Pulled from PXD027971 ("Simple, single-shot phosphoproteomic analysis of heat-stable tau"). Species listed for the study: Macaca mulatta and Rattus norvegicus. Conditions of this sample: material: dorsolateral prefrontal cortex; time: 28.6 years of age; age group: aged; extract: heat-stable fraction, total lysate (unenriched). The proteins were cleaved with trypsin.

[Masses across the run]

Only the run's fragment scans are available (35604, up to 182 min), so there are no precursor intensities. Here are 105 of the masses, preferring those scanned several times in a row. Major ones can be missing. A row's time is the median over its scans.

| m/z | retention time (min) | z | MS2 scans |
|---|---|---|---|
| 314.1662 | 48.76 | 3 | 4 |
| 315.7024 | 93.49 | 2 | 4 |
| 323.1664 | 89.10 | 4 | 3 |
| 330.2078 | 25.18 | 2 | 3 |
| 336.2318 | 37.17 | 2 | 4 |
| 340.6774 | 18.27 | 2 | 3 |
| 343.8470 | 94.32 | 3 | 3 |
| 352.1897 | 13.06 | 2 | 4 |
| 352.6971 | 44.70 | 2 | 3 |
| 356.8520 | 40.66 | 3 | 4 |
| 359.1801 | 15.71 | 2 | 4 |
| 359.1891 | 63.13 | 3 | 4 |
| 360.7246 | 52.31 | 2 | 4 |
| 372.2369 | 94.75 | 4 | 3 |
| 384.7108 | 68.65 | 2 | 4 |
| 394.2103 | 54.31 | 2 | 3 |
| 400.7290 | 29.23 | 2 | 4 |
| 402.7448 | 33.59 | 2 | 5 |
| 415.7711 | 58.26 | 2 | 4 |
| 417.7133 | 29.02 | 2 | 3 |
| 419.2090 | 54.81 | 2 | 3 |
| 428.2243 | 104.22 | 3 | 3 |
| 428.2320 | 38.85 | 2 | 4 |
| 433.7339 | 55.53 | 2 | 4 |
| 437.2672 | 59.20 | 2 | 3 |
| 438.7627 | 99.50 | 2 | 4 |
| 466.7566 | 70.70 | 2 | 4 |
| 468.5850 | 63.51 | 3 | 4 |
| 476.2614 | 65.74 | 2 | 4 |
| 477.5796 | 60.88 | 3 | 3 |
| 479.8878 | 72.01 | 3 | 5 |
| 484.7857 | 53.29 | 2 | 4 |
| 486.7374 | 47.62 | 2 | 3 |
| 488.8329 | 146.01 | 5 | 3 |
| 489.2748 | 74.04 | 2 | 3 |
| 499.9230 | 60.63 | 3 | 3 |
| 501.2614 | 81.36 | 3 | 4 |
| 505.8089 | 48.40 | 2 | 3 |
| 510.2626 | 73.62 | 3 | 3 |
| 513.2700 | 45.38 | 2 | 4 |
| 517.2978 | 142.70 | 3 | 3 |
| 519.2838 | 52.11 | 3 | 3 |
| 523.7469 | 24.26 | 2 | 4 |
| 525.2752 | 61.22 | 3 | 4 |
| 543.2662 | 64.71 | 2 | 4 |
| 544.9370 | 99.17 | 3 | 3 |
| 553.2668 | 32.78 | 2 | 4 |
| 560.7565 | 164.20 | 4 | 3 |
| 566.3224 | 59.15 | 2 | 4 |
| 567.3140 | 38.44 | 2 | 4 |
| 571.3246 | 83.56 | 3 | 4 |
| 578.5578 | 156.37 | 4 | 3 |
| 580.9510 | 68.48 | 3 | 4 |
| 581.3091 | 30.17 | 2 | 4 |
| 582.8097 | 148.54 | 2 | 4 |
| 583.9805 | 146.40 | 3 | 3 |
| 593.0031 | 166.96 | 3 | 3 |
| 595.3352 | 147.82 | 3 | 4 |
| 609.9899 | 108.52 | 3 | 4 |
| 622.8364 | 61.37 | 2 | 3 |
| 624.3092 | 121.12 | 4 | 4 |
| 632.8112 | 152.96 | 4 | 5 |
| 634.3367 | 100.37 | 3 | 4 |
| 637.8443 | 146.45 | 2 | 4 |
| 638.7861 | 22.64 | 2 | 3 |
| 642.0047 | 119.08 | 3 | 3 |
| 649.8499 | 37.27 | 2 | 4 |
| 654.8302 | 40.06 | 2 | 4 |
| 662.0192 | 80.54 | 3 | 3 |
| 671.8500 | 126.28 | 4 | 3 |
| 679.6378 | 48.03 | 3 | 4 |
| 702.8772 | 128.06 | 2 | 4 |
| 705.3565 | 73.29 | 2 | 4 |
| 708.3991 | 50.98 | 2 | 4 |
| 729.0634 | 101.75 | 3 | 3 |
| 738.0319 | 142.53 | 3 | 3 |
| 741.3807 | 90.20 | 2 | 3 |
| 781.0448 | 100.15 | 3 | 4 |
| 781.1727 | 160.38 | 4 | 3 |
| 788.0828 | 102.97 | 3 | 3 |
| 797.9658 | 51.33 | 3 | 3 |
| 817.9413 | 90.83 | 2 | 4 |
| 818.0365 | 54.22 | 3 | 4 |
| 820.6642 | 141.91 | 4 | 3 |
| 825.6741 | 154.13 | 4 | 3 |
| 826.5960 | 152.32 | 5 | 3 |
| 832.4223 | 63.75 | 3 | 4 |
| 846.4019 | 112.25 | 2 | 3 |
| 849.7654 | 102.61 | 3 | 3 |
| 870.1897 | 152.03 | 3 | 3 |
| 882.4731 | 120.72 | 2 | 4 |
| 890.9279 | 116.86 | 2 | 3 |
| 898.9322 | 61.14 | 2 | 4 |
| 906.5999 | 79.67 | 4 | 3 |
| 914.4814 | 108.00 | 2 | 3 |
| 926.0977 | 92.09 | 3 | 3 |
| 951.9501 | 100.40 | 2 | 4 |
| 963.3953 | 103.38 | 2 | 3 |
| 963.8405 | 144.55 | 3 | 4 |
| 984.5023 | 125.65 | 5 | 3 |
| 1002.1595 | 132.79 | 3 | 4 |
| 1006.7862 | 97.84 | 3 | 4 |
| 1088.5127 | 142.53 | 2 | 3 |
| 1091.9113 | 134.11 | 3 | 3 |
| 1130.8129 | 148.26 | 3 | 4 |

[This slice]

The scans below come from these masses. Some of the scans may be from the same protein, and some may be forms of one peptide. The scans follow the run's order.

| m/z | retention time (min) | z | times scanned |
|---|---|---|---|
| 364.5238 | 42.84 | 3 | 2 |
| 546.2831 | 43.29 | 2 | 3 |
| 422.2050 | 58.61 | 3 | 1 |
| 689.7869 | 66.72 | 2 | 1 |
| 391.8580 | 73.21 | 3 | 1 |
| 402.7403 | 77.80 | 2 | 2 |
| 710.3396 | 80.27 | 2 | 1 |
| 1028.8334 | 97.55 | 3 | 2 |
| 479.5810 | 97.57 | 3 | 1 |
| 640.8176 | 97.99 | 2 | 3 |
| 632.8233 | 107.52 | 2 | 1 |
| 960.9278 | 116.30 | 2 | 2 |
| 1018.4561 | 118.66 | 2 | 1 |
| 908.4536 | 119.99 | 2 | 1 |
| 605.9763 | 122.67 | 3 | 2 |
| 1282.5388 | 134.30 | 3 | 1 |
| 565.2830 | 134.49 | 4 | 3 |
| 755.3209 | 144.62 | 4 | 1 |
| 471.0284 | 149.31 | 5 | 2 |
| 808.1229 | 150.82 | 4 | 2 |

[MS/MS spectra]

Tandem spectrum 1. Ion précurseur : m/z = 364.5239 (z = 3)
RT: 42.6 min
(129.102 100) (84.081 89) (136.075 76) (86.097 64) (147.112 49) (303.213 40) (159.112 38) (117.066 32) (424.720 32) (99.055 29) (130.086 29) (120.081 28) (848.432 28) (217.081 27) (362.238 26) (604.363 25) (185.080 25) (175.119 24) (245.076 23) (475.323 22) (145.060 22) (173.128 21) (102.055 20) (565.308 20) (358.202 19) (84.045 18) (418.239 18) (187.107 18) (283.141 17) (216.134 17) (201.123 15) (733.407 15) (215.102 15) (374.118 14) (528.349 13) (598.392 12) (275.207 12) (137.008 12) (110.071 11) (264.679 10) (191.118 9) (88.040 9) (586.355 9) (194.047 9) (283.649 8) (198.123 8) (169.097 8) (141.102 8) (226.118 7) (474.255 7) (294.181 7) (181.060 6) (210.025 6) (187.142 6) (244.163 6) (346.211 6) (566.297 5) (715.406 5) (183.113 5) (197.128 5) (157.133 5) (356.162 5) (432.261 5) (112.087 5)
Assignment: GSVDEELSKK
Estimated confidence: 99%
Other contenders: -
Peak labels:
Imm-E-H2O	84.045
Imm-K-NH3	84.081
Imm-L/I	86.097
Imm-D	88.040
Imm-E	102.055
a2	117.066
y1-H2O	129.102
y1-NH3	130.086
b2	145.060
y1	147.112
a3	216.134
b3-H2O	226.118
y2	275.207
y6-H2O(2+)	358.202
y3	362.238
internal DEE	374.118
y7(2+)	424.720
y8(2+)	474.255
y4	475.323
y5-H2O	586.355
y5	604.363
y6	733.407
y7	848.432

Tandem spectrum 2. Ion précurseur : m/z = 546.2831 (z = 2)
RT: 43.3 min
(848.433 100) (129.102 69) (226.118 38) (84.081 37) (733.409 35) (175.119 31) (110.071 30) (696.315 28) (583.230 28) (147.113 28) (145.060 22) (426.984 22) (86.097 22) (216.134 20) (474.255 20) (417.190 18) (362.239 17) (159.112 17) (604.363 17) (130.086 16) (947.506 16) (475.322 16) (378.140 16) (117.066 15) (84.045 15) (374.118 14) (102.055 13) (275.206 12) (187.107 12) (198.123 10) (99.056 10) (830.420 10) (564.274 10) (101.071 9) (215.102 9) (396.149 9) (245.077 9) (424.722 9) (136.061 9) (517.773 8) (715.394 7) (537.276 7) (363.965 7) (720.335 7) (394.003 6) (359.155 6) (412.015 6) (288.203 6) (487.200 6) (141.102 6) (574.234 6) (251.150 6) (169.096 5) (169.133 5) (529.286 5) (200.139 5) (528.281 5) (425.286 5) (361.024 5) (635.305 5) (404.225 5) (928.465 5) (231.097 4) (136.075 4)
Same neutral mass as scan 1, at another charge. Shared peaks include scan 1's y2, y3, y4, y5, y6, y7, y7(2+) and y8(2+).
Assignment: GSVDEELSKK
Estimated confidence: 99%
Other contenders: -
Peak labels:
Imm-E-H2O	84.045
Imm-K-NH3	84.081
Imm-L/I	86.097
Imm-E	102.055
a2	117.066
y1-H2O	129.102
y1-NH3	130.086
b2	145.060
y1	147.113
internal SV-CO	159.112
internal SV-H2O	169.096
internal SV	187.107
internal VD	215.102
a3	216.134
b3-H2O	226.118
internal DE	245.077
y2	275.206
b4	359.155
y3	362.239
internal DEE	374.118
y7(2+)	424.722
y8(2+)	474.255
y4	475.322
internal DEEL	487.200
y9(2+)	517.773
precursor-H2O(2+)	537.276
y5	604.363
y6-H2O	715.394
y6	733.409
y7-H2O	830.420
y7	848.433
y8	947.506

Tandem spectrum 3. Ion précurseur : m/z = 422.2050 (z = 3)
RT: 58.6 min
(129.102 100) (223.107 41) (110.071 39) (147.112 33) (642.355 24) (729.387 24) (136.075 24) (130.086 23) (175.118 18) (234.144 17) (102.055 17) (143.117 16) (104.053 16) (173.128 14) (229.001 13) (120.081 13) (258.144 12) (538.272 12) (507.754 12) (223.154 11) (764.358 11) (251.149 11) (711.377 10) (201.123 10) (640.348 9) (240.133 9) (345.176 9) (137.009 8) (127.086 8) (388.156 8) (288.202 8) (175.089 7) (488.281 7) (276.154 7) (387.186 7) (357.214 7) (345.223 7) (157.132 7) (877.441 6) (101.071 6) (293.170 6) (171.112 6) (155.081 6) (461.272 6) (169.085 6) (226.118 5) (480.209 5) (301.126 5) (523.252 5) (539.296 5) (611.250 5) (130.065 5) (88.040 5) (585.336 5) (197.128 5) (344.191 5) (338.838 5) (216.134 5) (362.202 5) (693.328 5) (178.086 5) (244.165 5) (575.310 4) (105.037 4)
Assignment: SYHLAC[+57.0215]KEEK
Estimated confidence: 99%
Other contenders: -
Peak labels:
Imm-E	102.055
Imm-H	110.071
y1-H2O	129.102
y1-NH3	130.086
Imm-Y	136.075
y1	147.112
a2	223.107
y2-H2O	258.144
y2	276.154
y8(3+)	338.838
y3-H2O	387.186
b3	388.156
y8(2+)	507.754
y5	693.328
y6	764.358
y7	877.441

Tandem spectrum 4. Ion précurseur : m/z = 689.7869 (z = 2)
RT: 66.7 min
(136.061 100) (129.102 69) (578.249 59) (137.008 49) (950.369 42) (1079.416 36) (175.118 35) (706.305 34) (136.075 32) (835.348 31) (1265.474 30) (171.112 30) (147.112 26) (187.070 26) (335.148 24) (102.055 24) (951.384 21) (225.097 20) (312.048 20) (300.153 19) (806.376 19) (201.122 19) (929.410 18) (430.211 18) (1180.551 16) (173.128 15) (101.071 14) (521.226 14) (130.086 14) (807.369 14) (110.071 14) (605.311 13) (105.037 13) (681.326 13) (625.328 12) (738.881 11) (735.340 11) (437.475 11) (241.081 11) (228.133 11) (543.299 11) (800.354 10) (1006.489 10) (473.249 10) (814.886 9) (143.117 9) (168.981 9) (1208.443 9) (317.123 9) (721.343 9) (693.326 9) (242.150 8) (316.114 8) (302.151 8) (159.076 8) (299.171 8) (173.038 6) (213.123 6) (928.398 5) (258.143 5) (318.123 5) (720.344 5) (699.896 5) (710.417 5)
Assignment: LGEEDEQGWC[+57.0215]R
Estimated confidence: 99%
Other contenders: -
Peak labels:
Imm-Q	101.071
Imm-E	102.055
a2	143.117
b2	171.112
y1	175.118
b3	300.153
internal GEE	316.114
y2-NH3	318.123
y2	335.148
y3	521.226
y4	578.249
y5	706.305
y6	835.348
y7	950.369
y8	1079.416
y9	1208.443
y10	1265.474
Probably co-isolated: QASSSLASMNVER/2 at m/z 690.33, with y6 735.340, y7 806.376, y9 1006.489, y11 1180.551

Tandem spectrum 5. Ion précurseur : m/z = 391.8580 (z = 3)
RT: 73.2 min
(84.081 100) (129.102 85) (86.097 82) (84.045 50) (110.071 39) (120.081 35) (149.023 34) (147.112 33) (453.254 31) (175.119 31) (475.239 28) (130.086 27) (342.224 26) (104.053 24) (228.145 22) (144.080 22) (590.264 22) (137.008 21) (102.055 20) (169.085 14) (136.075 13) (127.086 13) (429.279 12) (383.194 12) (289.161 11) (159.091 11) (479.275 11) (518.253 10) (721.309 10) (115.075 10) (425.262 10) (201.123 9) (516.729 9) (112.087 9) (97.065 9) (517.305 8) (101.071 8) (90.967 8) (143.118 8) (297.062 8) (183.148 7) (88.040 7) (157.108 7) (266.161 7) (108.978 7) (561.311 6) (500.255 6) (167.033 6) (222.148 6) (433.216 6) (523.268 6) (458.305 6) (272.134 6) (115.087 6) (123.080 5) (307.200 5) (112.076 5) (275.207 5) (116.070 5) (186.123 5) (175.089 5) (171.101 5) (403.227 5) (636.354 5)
Assignment: RAPQMDWNR
Estimated confidence: 99%
Other contenders: -
Peak labels:
Imm-Q-NH3	84.045
Imm-D	88.040
Imm-Q	101.071
Imm-M	104.053
Imm-R-NH3	112.087
y1-H2O	157.108
Imm-W	159.091
y1	175.119
b2	228.145
y2-NH3	272.134
y2	289.161
a4	425.262
b4	453.254
y3	475.239
y4	590.264
y5	721.309

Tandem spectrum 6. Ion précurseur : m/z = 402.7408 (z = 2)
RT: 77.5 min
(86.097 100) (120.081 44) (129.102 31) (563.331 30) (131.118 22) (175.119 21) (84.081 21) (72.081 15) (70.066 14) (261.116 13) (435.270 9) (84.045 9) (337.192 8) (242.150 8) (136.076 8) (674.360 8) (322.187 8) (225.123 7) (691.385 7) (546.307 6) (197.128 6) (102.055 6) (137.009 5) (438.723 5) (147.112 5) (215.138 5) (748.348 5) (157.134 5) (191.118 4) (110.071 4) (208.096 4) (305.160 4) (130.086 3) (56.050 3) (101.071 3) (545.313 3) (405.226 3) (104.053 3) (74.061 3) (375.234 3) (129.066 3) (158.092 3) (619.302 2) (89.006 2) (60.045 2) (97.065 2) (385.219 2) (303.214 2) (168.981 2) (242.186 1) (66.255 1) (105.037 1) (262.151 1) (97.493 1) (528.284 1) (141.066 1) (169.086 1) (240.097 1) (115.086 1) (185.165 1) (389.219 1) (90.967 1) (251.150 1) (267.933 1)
Assignment: none found

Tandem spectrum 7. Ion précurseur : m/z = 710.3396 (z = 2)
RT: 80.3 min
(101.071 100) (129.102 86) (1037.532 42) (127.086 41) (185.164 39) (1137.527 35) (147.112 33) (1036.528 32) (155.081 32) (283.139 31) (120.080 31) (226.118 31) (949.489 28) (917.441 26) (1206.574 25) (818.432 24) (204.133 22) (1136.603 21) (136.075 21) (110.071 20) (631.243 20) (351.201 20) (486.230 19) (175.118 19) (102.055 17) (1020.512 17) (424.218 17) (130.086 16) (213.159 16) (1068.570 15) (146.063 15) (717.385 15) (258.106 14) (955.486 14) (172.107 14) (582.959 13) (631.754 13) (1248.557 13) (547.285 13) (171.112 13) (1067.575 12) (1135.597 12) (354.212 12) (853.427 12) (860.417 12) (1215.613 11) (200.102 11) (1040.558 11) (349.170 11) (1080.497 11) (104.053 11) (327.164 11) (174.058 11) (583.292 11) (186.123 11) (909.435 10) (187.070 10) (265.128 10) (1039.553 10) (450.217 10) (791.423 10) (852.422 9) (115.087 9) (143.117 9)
Assignment: GPQGYGFNLHSDK
Estimated confidence: 99%
Other contenders: -
Peak labels:
Imm-Q	101.071
Imm-H	110.071
Imm-F	120.080
a2	127.086
y1-H2O	129.102
y1-NH3	130.086
Imm-Y	136.075
y1	147.112
b2	155.081
b3-H2O	265.128
b3	283.139
y3	349.170
y8-H2O(2+)	450.217
y4	486.230
y7	860.417
y8	917.441
y9	1080.497
y10	1137.527
y11-NH3	1248.557

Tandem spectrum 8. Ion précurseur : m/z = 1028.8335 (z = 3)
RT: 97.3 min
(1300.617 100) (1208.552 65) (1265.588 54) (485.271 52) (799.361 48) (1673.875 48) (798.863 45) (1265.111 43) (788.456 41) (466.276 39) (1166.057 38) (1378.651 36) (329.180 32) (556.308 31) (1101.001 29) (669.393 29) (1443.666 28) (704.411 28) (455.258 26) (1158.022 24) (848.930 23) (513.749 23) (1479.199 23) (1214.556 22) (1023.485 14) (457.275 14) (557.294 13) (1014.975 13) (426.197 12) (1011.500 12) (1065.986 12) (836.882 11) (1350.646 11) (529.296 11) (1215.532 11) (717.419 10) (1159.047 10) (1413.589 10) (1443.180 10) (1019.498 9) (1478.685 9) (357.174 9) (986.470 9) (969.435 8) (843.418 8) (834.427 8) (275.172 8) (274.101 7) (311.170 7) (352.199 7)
Assignment: KAEGVALTNATGAVESTSQAGDRGSVSSYDR
Estimated confidence: 90%
Other contenders: -
Peak labels:
b3-H2O	311.170
b3	329.180
internal AEGV	357.174
a5	457.275
b5	485.271
y9(2+)	513.749
b6	556.308
b12(2+)	557.294
b7	669.393
y16(2+)	836.882
y19(2+)	986.470
y20(2+)	1014.975
y22(2+)	1101.001
y23(2+)	1158.022
y24(2+)	1208.552
y25(2+)	1265.111
y26(2+)	1300.617
y28(2+)	1378.651
y29(2+)	1443.180
y30(2+)	1478.685
y30(2+) iso1	1479.199

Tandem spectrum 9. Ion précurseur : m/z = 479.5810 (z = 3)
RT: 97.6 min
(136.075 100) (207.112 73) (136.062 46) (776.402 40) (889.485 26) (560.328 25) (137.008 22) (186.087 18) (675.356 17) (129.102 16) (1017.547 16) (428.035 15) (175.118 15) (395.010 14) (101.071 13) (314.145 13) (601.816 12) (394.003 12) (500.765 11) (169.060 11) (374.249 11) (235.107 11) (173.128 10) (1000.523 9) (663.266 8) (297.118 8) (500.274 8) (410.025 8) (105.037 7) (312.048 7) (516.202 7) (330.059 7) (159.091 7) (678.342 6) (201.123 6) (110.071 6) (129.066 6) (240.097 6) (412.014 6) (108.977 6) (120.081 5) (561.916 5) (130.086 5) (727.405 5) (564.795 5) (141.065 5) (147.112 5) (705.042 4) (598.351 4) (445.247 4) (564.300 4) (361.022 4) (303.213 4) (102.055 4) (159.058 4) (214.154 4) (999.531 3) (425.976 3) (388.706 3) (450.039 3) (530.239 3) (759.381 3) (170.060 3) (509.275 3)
Assignment: AYGQQLTDWAKR
Estimated confidence: 99%
Other contenders: -
Peak labels:
Imm-Q	101.071
Imm-Y	136.075
Imm-W	159.091
y1	175.118
internal GQ	186.087
a2	207.112
b2	235.107
y2	303.213
internal GQQ	314.145
y3	374.249
y6(2+)	388.706
y7(2+)	445.247
y8-H2O(2+)	500.274
y8-NH3(2+)	500.765
y8(2+)	509.275
b5-H2O	530.239
y4	560.328
y9-H2O(2+)	564.300
y9-NH3(2+)	564.795
y10(2+)	601.816
y5	675.356
y6-NH3	759.381
y6	776.402
y7	889.485
y8-H2O	999.531
y8-NH3	1000.523
y8	1017.547

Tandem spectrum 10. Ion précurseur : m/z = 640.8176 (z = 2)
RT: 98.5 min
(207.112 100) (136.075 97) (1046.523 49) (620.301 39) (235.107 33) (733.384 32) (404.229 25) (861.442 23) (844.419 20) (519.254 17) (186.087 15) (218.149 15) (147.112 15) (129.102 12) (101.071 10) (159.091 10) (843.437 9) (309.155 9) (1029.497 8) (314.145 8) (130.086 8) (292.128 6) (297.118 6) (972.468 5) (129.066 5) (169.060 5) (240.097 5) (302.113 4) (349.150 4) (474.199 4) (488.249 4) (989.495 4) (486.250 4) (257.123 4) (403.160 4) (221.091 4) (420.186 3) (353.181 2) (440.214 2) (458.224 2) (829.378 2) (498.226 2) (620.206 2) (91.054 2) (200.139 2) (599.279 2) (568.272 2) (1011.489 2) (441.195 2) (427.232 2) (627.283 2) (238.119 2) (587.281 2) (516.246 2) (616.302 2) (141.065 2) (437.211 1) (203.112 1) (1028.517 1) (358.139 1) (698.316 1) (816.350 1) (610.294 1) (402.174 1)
Compared with scan 9, the neutral mass is about 156.10 Da lighter. The peaks in common include scan 9's b2. Shifted by that mass: scan 9's y2 to 147.112 (y1 here), y3 to 218.149 (y2 here), y4 to 404.229 (y3 here), y5 to 519.254 (y4 here), y6 to 620.301 (y5 here).
Assignment: AYGQQLTDWAK
Estimated confidence: 99%
Other contenders: -
Peak labels:
Imm-Q	101.071
y1-H2O	129.102
y1-NH3	130.086
Imm-Y	136.075
y1	147.112
Imm-W	159.091
internal GQ	186.087
y2-H2O	200.139
a2	207.112
y2	218.149
internal YG	221.091
b2	235.107
internal QQ	257.123
b3	292.128
internal DW	302.113
internal GQQ	314.145
internal YGQ	349.150
b4-H2O	402.174
b4-NH3	403.160
y3	404.229
b4	420.186
internal QLTD	458.224
internal TDWA	474.199
y8-H2O(2+)	486.250
internal LTDW	516.246
y4	519.254
y5	620.301
y6	733.384
y7-H2O	843.437
y7-NH3	844.419
y7	861.442
y8-NH3	972.468
y8	989.495
y9-H2O	1028.517
y9-NH3	1029.497
y9	1046.523

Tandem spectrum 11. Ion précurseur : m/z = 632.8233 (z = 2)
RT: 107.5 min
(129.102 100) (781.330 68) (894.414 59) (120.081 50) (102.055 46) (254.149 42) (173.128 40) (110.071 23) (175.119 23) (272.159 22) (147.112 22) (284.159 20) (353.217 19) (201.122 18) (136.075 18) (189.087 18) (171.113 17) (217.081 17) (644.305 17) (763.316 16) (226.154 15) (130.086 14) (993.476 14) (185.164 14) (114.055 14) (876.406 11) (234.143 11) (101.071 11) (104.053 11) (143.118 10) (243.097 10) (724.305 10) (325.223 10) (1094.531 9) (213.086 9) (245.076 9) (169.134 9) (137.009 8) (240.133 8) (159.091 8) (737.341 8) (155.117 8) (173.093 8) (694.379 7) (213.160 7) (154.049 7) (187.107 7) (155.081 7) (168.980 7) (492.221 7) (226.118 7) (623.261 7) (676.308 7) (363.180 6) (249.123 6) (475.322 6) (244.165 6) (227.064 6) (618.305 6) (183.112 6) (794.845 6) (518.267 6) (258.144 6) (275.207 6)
Assignment: VATVLGTMEMGR
Estimated confidence: 99%
Other contenders: -
Peak labels:
Imm-E	102.055
Imm-M	104.053
a2	143.118
b2	171.113
y1	175.119
a3	244.165
b3-H2O	254.149
b3	272.159
b4-H2O	353.217
y3	363.180
y4	492.221
y5	623.261
y6	724.305
y7-H2O	763.316
y7	781.330
y8-H2O	876.406
y8	894.414
y9	993.476
y10	1094.531

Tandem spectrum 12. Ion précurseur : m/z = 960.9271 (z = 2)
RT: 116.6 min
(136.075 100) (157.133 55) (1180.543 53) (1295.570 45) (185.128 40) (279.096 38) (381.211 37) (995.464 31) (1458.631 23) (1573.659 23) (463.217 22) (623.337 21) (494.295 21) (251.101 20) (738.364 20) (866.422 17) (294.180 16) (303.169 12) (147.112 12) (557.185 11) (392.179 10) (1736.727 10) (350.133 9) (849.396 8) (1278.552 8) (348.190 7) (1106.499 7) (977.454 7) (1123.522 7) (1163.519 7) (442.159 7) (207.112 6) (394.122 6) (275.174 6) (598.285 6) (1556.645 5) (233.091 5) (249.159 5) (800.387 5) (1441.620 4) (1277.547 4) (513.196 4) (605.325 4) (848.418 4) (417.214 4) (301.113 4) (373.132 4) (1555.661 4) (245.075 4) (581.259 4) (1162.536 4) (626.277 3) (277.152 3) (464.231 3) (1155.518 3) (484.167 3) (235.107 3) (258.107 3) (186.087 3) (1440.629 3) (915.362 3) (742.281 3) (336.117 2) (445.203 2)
Assignment: ALYDYDGQEQDELSFK
Estimated confidence: 99%
Other contenders: -
Peak labels:
Imm-Y	136.075
y1	147.112
a2	157.133
b2	185.128
internal GQ	186.087
internal SF-CO	207.112
internal SF	235.107
internal DE	245.075
internal YD-CO	251.101
internal QE	258.107
y2-NH3	277.152
internal YD	279.096
y2	294.180
internal DGQ	301.113
internal YDG	336.117
b3	348.190
internal EQD	373.132
y3	381.211
internal LYD	392.179
internal DYD	394.122
internal YDY	442.159
b4-H2O	445.203
b4	463.217
y4	494.295
internal YDYD	557.185
a5	598.285
y5-H2O	605.325
y5	623.337
b5	626.277
y6	738.364
y7-H2O	848.418
y7-NH3	849.396
y7	866.422
y8-H2O	977.454
y8	995.464
y9-NH3	1106.499
y9	1123.522
y10-H2O	1162.536
y10-NH3	1163.519
y10	1180.543
y11-NH3	1278.552
y11	1295.570
y12-H2O	1440.629
y12-H2O iso1	1441.620
y12	1458.631
y13-H2O	1555.661
y13-NH3	1556.645
y13	1573.659
y14	1736.727

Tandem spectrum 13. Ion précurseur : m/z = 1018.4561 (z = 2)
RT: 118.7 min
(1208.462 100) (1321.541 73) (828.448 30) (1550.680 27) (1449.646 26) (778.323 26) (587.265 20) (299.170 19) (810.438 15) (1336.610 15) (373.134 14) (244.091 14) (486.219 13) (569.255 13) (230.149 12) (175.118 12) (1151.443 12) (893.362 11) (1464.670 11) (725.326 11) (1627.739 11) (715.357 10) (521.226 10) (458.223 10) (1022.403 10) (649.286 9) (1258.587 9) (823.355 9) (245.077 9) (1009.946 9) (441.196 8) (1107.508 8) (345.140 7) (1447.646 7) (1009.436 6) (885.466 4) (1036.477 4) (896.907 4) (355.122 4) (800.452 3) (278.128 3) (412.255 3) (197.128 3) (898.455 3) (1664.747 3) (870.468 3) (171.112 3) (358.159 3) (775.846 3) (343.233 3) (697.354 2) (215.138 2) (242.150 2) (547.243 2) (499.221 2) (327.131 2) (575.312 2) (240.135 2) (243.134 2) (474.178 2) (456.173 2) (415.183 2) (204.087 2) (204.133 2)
Assignment: AGDELTKLGEEDEQGWCR
Estimated confidence: 99%
Other contenders: -
Peak labels:
internal LG	171.112
y1	175.118
internal LT-H2O	197.128
internal LT	215.138
internal TK	230.149
internal EL	243.134
b3	244.091
internal DE	245.077
y2	278.128
internal LTK	343.233
a4	345.140
b4-H2O	355.122
internal DEL	358.159
b4	373.134
internal GDEL	415.183
a5	458.223
b5	486.219
y4	521.226
b6-H2O	569.255
b6	587.265
y5	649.286
b7-H2O	697.354
b7	715.357
y12(2+)	725.326
y13(2+)	775.846
y6	778.323
a8	800.452
b8-H2O	810.438
b8	828.448
b9	885.466
y7	893.362
y15(2+)	896.907
precursor-H2O(2+)	1009.436
precursor-NH3(2+)	1009.946
y8	1022.403
y9	1151.443
y10	1208.462
b12	1258.587
y11	1321.541
y12	1449.646
y13	1550.680

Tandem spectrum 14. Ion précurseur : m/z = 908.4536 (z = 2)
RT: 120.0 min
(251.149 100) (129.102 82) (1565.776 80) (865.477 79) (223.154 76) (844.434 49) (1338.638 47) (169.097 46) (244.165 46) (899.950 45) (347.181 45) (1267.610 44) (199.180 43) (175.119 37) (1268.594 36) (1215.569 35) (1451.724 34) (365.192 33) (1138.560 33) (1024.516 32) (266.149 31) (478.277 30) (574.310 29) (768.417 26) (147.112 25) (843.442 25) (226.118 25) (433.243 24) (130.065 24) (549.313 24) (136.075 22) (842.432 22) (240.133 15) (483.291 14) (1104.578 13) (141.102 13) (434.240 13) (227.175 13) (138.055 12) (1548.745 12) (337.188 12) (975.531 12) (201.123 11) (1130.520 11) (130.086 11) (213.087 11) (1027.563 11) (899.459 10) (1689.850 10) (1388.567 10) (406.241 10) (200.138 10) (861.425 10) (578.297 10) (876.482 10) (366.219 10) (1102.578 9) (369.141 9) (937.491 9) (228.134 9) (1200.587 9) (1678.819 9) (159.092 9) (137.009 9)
Assignment: HLNLAENSSYIHVYR
Estimated confidence: 90%
Other contenders: -
Peak labels:
Imm-Y	136.075
y1	175.119
internal LN-CO	200.138
a2	223.154
internal LN	228.134
b2	251.149
b3-H2O	347.181
b3	365.192
b4	478.277
b5	549.313
y4	574.310
b8-H2O	861.425
precursor-H2O(2+)	899.459
precursor-NH3(2+)	899.950
y7	937.491
y8	1024.516
y9	1138.560
y10	1267.610
y11	1338.638
y12	1451.724
y13-NH3	1548.745
y13	1565.776

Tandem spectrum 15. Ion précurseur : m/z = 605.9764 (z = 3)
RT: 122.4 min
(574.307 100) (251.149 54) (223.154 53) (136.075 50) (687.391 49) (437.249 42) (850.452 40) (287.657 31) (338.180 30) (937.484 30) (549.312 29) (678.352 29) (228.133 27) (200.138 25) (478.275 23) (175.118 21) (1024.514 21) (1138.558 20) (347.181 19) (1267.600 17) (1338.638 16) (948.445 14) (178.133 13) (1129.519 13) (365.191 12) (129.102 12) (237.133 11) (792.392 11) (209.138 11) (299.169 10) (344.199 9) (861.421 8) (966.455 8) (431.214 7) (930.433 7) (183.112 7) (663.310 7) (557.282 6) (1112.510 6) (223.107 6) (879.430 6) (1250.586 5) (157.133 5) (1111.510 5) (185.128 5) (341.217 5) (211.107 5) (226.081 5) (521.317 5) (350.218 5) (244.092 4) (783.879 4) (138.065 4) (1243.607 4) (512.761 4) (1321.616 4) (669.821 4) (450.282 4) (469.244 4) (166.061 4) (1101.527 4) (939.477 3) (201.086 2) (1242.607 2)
The same neutral mass as scan 14, at another charge, but 2 min later. Recurring here: that scan's b5, y1, y4, y7, y8, y9, y10 and y11.
Assignment: HLNLAENSSYIHVYR
Estimated confidence: 99%
Other contenders: -
Peak labels:
Imm-Y	136.075
internal LA-CO	157.133
y1	175.118
internal LA	185.128
internal LN-CO	200.138
internal AE	201.086
internal HV-CO	209.138
a2	223.154
internal EN-H2O	226.081
internal LN	228.133
internal HV	237.133
internal EN	244.092
b2	251.149
y4(2+)	287.657
internal NLA	299.169
y2	338.180
internal LNL	341.217
y5(2+)	344.199
b3-H2O	347.181
internal IHV	350.218
b3	365.191
b8-H2O(2+)	431.214
y3	437.249
a4	450.282
y7(2+)	469.244
b4	478.275
y8(2+)	512.761
a5	521.317
b5	549.312
y4-NH3	557.282
y4	574.307
y11(2+)	669.821
b6	678.352
y5	687.391
b7	792.392
y6	850.452
b8-H2O	861.421
b8	879.430
y7	937.484
b9-H2O	948.445
b9	966.455
y8	1024.514
a10	1101.527
b10-H2O	1111.510
b10-H2O iso1	1112.510
b10	1129.519
y9	1138.558
b11	1242.607
y10	1267.600
y11-NH3	1321.616
y11	1338.638

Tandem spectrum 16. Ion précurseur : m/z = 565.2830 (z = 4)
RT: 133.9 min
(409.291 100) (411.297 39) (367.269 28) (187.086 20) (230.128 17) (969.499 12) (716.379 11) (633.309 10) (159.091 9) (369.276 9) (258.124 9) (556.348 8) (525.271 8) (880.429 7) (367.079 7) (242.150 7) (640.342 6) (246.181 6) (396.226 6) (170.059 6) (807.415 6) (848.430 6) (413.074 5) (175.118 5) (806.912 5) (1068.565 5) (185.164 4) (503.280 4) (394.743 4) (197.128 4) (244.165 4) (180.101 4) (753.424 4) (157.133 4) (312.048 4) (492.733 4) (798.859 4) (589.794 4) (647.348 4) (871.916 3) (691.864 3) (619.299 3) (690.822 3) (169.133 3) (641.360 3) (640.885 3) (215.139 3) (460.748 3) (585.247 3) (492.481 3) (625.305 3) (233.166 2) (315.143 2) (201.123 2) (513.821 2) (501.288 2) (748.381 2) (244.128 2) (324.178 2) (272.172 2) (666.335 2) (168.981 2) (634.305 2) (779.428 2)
Assignment: AWGAIM[+15.9949]TEADKVSELHQEVK
Estimated confidence: 99%
Other contenders: -
Peak labels:
Imm-W	159.091
a2	230.128
internal GAI	242.150
y2	246.181
b2	258.124
b3	315.143
y4	503.280
y5	640.342
y11-H2O(2+)	647.348
y12(2+)	691.864
y6	753.424
y14(2+)	806.912
y14(2+) iso1	807.415
y15-CH4SO(2+)	848.430
y15-NH3(2+)	871.916
y15(2+)	880.429
y8	969.499
y9	1068.565

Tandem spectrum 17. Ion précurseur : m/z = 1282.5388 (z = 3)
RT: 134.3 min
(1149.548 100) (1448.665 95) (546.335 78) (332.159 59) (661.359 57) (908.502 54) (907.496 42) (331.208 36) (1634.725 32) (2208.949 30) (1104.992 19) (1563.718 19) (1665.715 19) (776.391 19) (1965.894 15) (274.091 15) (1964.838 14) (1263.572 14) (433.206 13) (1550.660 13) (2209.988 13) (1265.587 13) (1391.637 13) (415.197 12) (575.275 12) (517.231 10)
Assignment: GQPYATEWSDDESGNPFGGSEAN[+0.9840]GGANPFEDDSKGVR
Estimated confidence: 90%
Other contenders: -
Peak labels:
y3	331.208
internal PYA	332.159
internal PYAT	433.206
b5	517.231
y5	546.335
y10(2+)	575.275
y6	661.359
y7	776.391
y22(2+)	1104.992
y10	1149.548
y11	1263.572
y13	1391.637
y14	1448.665
y15	1563.718
y16	1634.725
y20	1964.838
y22	2208.949

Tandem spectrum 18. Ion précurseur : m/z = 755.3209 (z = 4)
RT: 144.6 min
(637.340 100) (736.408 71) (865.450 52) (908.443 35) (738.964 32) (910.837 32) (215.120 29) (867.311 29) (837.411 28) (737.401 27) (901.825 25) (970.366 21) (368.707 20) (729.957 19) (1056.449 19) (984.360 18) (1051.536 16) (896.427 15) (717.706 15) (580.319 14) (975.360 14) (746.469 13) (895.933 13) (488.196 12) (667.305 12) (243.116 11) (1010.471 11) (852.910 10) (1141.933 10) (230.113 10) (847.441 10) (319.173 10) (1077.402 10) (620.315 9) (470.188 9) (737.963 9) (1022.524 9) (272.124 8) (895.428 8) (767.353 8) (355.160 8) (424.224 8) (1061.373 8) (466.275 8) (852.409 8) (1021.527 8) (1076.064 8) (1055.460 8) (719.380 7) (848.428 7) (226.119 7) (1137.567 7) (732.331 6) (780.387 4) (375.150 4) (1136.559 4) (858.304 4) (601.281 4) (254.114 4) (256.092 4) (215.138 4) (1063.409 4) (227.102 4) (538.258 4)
Assignment: SGSYDEAS[+79.9663]LAPEETTDSFWEVGNYKR
Estimated confidence: 30%
Other contenders: SGS[+79.9663]YDEASLAPEETTDSFWEVGNYKR (25%); S[+79.9663]GSYDEASLAPEETTDSFWEVGNYKR (20%); SGSY[+79.9663]DEASLAPEETTDSFWEVGNYKR (10%)
The doubt is over which residue is modified.
Peak labels, assuming the first:
y5(2+)	319.173
y6(2+)	368.707
y7-H2O(2+)	424.224
y3	466.275
y4	580.319
y5-NH3	620.315
y5	637.340
y6-NH3	719.380
y6	736.408
y7-H2O	847.441
y7-NH3	848.428
y7	865.450
y8	1051.536
b10	1061.373

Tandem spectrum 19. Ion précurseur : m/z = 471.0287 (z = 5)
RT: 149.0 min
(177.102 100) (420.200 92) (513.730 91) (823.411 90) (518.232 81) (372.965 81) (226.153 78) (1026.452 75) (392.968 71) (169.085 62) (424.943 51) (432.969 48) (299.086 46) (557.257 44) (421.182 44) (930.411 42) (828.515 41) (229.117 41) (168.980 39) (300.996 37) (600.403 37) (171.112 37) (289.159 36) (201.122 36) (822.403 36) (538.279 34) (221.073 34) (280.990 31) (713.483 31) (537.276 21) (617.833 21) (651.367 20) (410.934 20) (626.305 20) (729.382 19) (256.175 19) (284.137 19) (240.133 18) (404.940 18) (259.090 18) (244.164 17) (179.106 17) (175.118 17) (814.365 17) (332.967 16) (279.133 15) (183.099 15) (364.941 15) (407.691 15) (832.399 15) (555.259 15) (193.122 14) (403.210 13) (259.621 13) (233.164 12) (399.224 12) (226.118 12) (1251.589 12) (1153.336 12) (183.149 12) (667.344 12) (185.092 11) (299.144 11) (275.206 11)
Assignment: GLPPAHDPWEPKPDWAHMGGR
Estimated confidence: 90%
Other contenders: -
Peak labels:
b2	171.112
y1	175.118
y5(2+)	279.133
y3	289.159
internal PPAH	403.210
y7(2+)	407.691
y4	420.200
internal PAHD	421.182
y9(2+)	513.730
internal PPAHD	518.232
y14(3+)	555.259
y5	557.257
y11(2+)	626.305
y7	814.365
y14(2+)	832.399
y9	1026.452
y11	1251.589

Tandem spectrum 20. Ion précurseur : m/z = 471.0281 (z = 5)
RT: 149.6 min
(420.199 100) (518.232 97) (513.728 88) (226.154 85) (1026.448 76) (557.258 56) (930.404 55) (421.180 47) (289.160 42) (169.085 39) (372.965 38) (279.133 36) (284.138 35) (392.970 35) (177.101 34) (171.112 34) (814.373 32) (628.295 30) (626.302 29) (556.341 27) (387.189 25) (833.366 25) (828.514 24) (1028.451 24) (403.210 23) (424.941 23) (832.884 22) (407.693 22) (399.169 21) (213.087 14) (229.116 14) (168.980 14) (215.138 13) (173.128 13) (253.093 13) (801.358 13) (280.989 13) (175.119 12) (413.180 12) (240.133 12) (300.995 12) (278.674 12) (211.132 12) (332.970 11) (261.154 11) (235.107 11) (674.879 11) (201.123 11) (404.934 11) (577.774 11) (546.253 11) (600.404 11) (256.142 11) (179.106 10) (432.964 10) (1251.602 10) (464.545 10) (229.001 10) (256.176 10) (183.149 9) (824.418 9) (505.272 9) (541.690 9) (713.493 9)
Same precursor as scan 19. Recurring here: that scan's y5, y5(2+), y7, y7(2+), y9, y9(2+), y11 and y11(2+).
Assignment: GLPPAHDPWEPKPDWAHMGGR
Estimated confidence: 99%
Other contenders: -
Peak labels:
b2	171.112
y1	175.119
y5(2+)	279.133
y3	289.160
y7(2+)	407.693
internal PWE	413.180
y4	420.199
internal PAHD	421.180
y9(2+)	513.728
internal PPAHD	518.232
y5	557.258
y10(2+)	577.774
y11(2+)	626.302
y6	628.295
y7	814.373
y9	1026.448
y11	1251.602

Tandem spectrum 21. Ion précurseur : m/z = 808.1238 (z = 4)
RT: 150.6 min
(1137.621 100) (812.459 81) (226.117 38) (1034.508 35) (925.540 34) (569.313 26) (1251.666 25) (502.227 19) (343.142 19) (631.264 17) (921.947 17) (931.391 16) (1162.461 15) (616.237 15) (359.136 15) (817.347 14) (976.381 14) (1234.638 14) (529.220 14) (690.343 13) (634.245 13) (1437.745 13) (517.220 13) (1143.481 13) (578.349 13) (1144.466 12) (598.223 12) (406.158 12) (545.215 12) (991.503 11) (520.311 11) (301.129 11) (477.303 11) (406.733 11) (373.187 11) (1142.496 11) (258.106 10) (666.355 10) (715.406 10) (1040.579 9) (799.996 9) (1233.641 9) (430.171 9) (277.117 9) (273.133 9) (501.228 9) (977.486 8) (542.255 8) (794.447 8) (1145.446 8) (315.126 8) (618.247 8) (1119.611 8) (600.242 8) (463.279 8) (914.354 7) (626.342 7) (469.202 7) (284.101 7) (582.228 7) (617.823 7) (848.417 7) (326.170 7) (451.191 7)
Assignment: STSGPGM[+15.9949]PMNWPQFEEWNPDLPHTTTKK
Estimated confidence: 70%
Other contenders: STSGPGMPM[+15.9949]NWPQFEEWNPDLPHTTTKK (25%)
The doubt is over which residue is modified.
Peak labels, assuming the first:
internal PQ	226.117
b3-H2O	258.106
internal NW-CO	273.133
internal FE	277.117
internal NW	301.129
b4-H2O	315.126
internal PDL	326.170
internal PMN	343.142
internal GPGM[+15.9949]	359.136
internal PQF	373.187
internal FEE	406.158
y7(2+)	406.733
internal EWN	430.171
y8(2+)	463.279
b6-H2O	469.202
y4	477.303
internal PQFE	502.227
internal PMNW	529.220
y10(2+)	569.313
y5	578.349
b7-H2O	616.237
y11-NH3(2+)	617.823
y11(2+)	626.342
b7	634.245
internal PHTTTK	666.355
y6	715.406
y7-H2O	794.447
y7	812.459
internal PQFEEW	817.347
y14(2+)	848.417
y15(2+)	921.947
y8	925.540
b10	976.381
y17(2+)	1034.508
y9	1040.579
y10-H2O	1119.611
y10	1137.621
b11	1162.461
y11-NH3	1234.638
y11	1251.666
y12	1437.745

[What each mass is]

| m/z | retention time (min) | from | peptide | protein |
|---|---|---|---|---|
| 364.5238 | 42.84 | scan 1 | GSVDEELSKK | PPP1R2 |
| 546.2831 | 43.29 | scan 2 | GSVDEELSKK | PPP1R2 |
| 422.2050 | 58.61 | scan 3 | SYHLAC[+57.0215]KEEK | PACSIN1 |
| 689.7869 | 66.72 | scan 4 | LGEEDEQGWC[+57.0215]R | PACSIN1 |
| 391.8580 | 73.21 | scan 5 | RAPQMDWNR | SLC9A3R2 |
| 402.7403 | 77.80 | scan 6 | unlabelled | - |
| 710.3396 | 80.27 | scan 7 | GPQGYGFNLHSDK | SLC9A3R2 |
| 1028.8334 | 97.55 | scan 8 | KAEGVALTNATGAVESTSQAGDRGSVSSYDR | PACSIN1 |
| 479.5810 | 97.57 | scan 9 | AYGQQLTDWAKR | PACSIN1 |
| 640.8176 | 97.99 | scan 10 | AYGQQLTDWAK | PACSIN1 |
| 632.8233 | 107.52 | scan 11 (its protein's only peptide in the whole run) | VATVLGTMEMGR | AKR7A2 (rests on one peptide) |
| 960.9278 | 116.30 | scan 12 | ALYDYDGQEQDELSFK | PACSIN1 |
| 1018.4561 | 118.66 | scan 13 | AGDELTKLGEEDEQGWCR | PACSIN1 |
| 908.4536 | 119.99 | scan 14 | HLNLAENSSYIHVYR | PACSIN1 |
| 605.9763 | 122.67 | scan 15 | HLNLAENSSYIHVYR | PACSIN1 |
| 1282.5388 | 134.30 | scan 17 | GQPYATEWSDDESGNPFGGSEAN[+0.9840]GGANPFEDDSKGVR | PACSIN1 |
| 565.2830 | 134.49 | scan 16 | AWGAIM[+15.9949]TEADKVSELHQEVK | PACSIN1 |
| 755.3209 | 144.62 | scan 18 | SGSYDEAS[+79.9663]LAPEETTDSFWEVGNYKR (only a guess) | PACSIN1, if the peptide is right |
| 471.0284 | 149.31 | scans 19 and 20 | GLPPAHDPWEPKPDWAHMGGR | SLC9A3R2 |
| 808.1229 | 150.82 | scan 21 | STSGPGM[+15.9949]PMNWPQFEEWNPDLPHTTTKK (site uncertain) | PACSIN1 |

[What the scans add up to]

- Scans 3, 4, 8, 9, 10, 12, 13, 14, 15, 16, 17 and 21: 11 peptides of Protein kinase C and casein kinase substrate in neurons protein 1 (PACSIN1, G7MRS0). These scans cover residues 55-66, 83-102, 159-168, 255-269, 289-316, 322-389 and 392-425 of its 444 residues. Scan 18 may belong here too.
- Scans 5, 7, 19 and 20: 3 peptides of Na(+)/H(+) exchange regulatory cofactor NHE-RF (SLC9A3R2, I0FWG8). These scans cover residues 111-131, 157-169 and 321-329 of its 337 residues.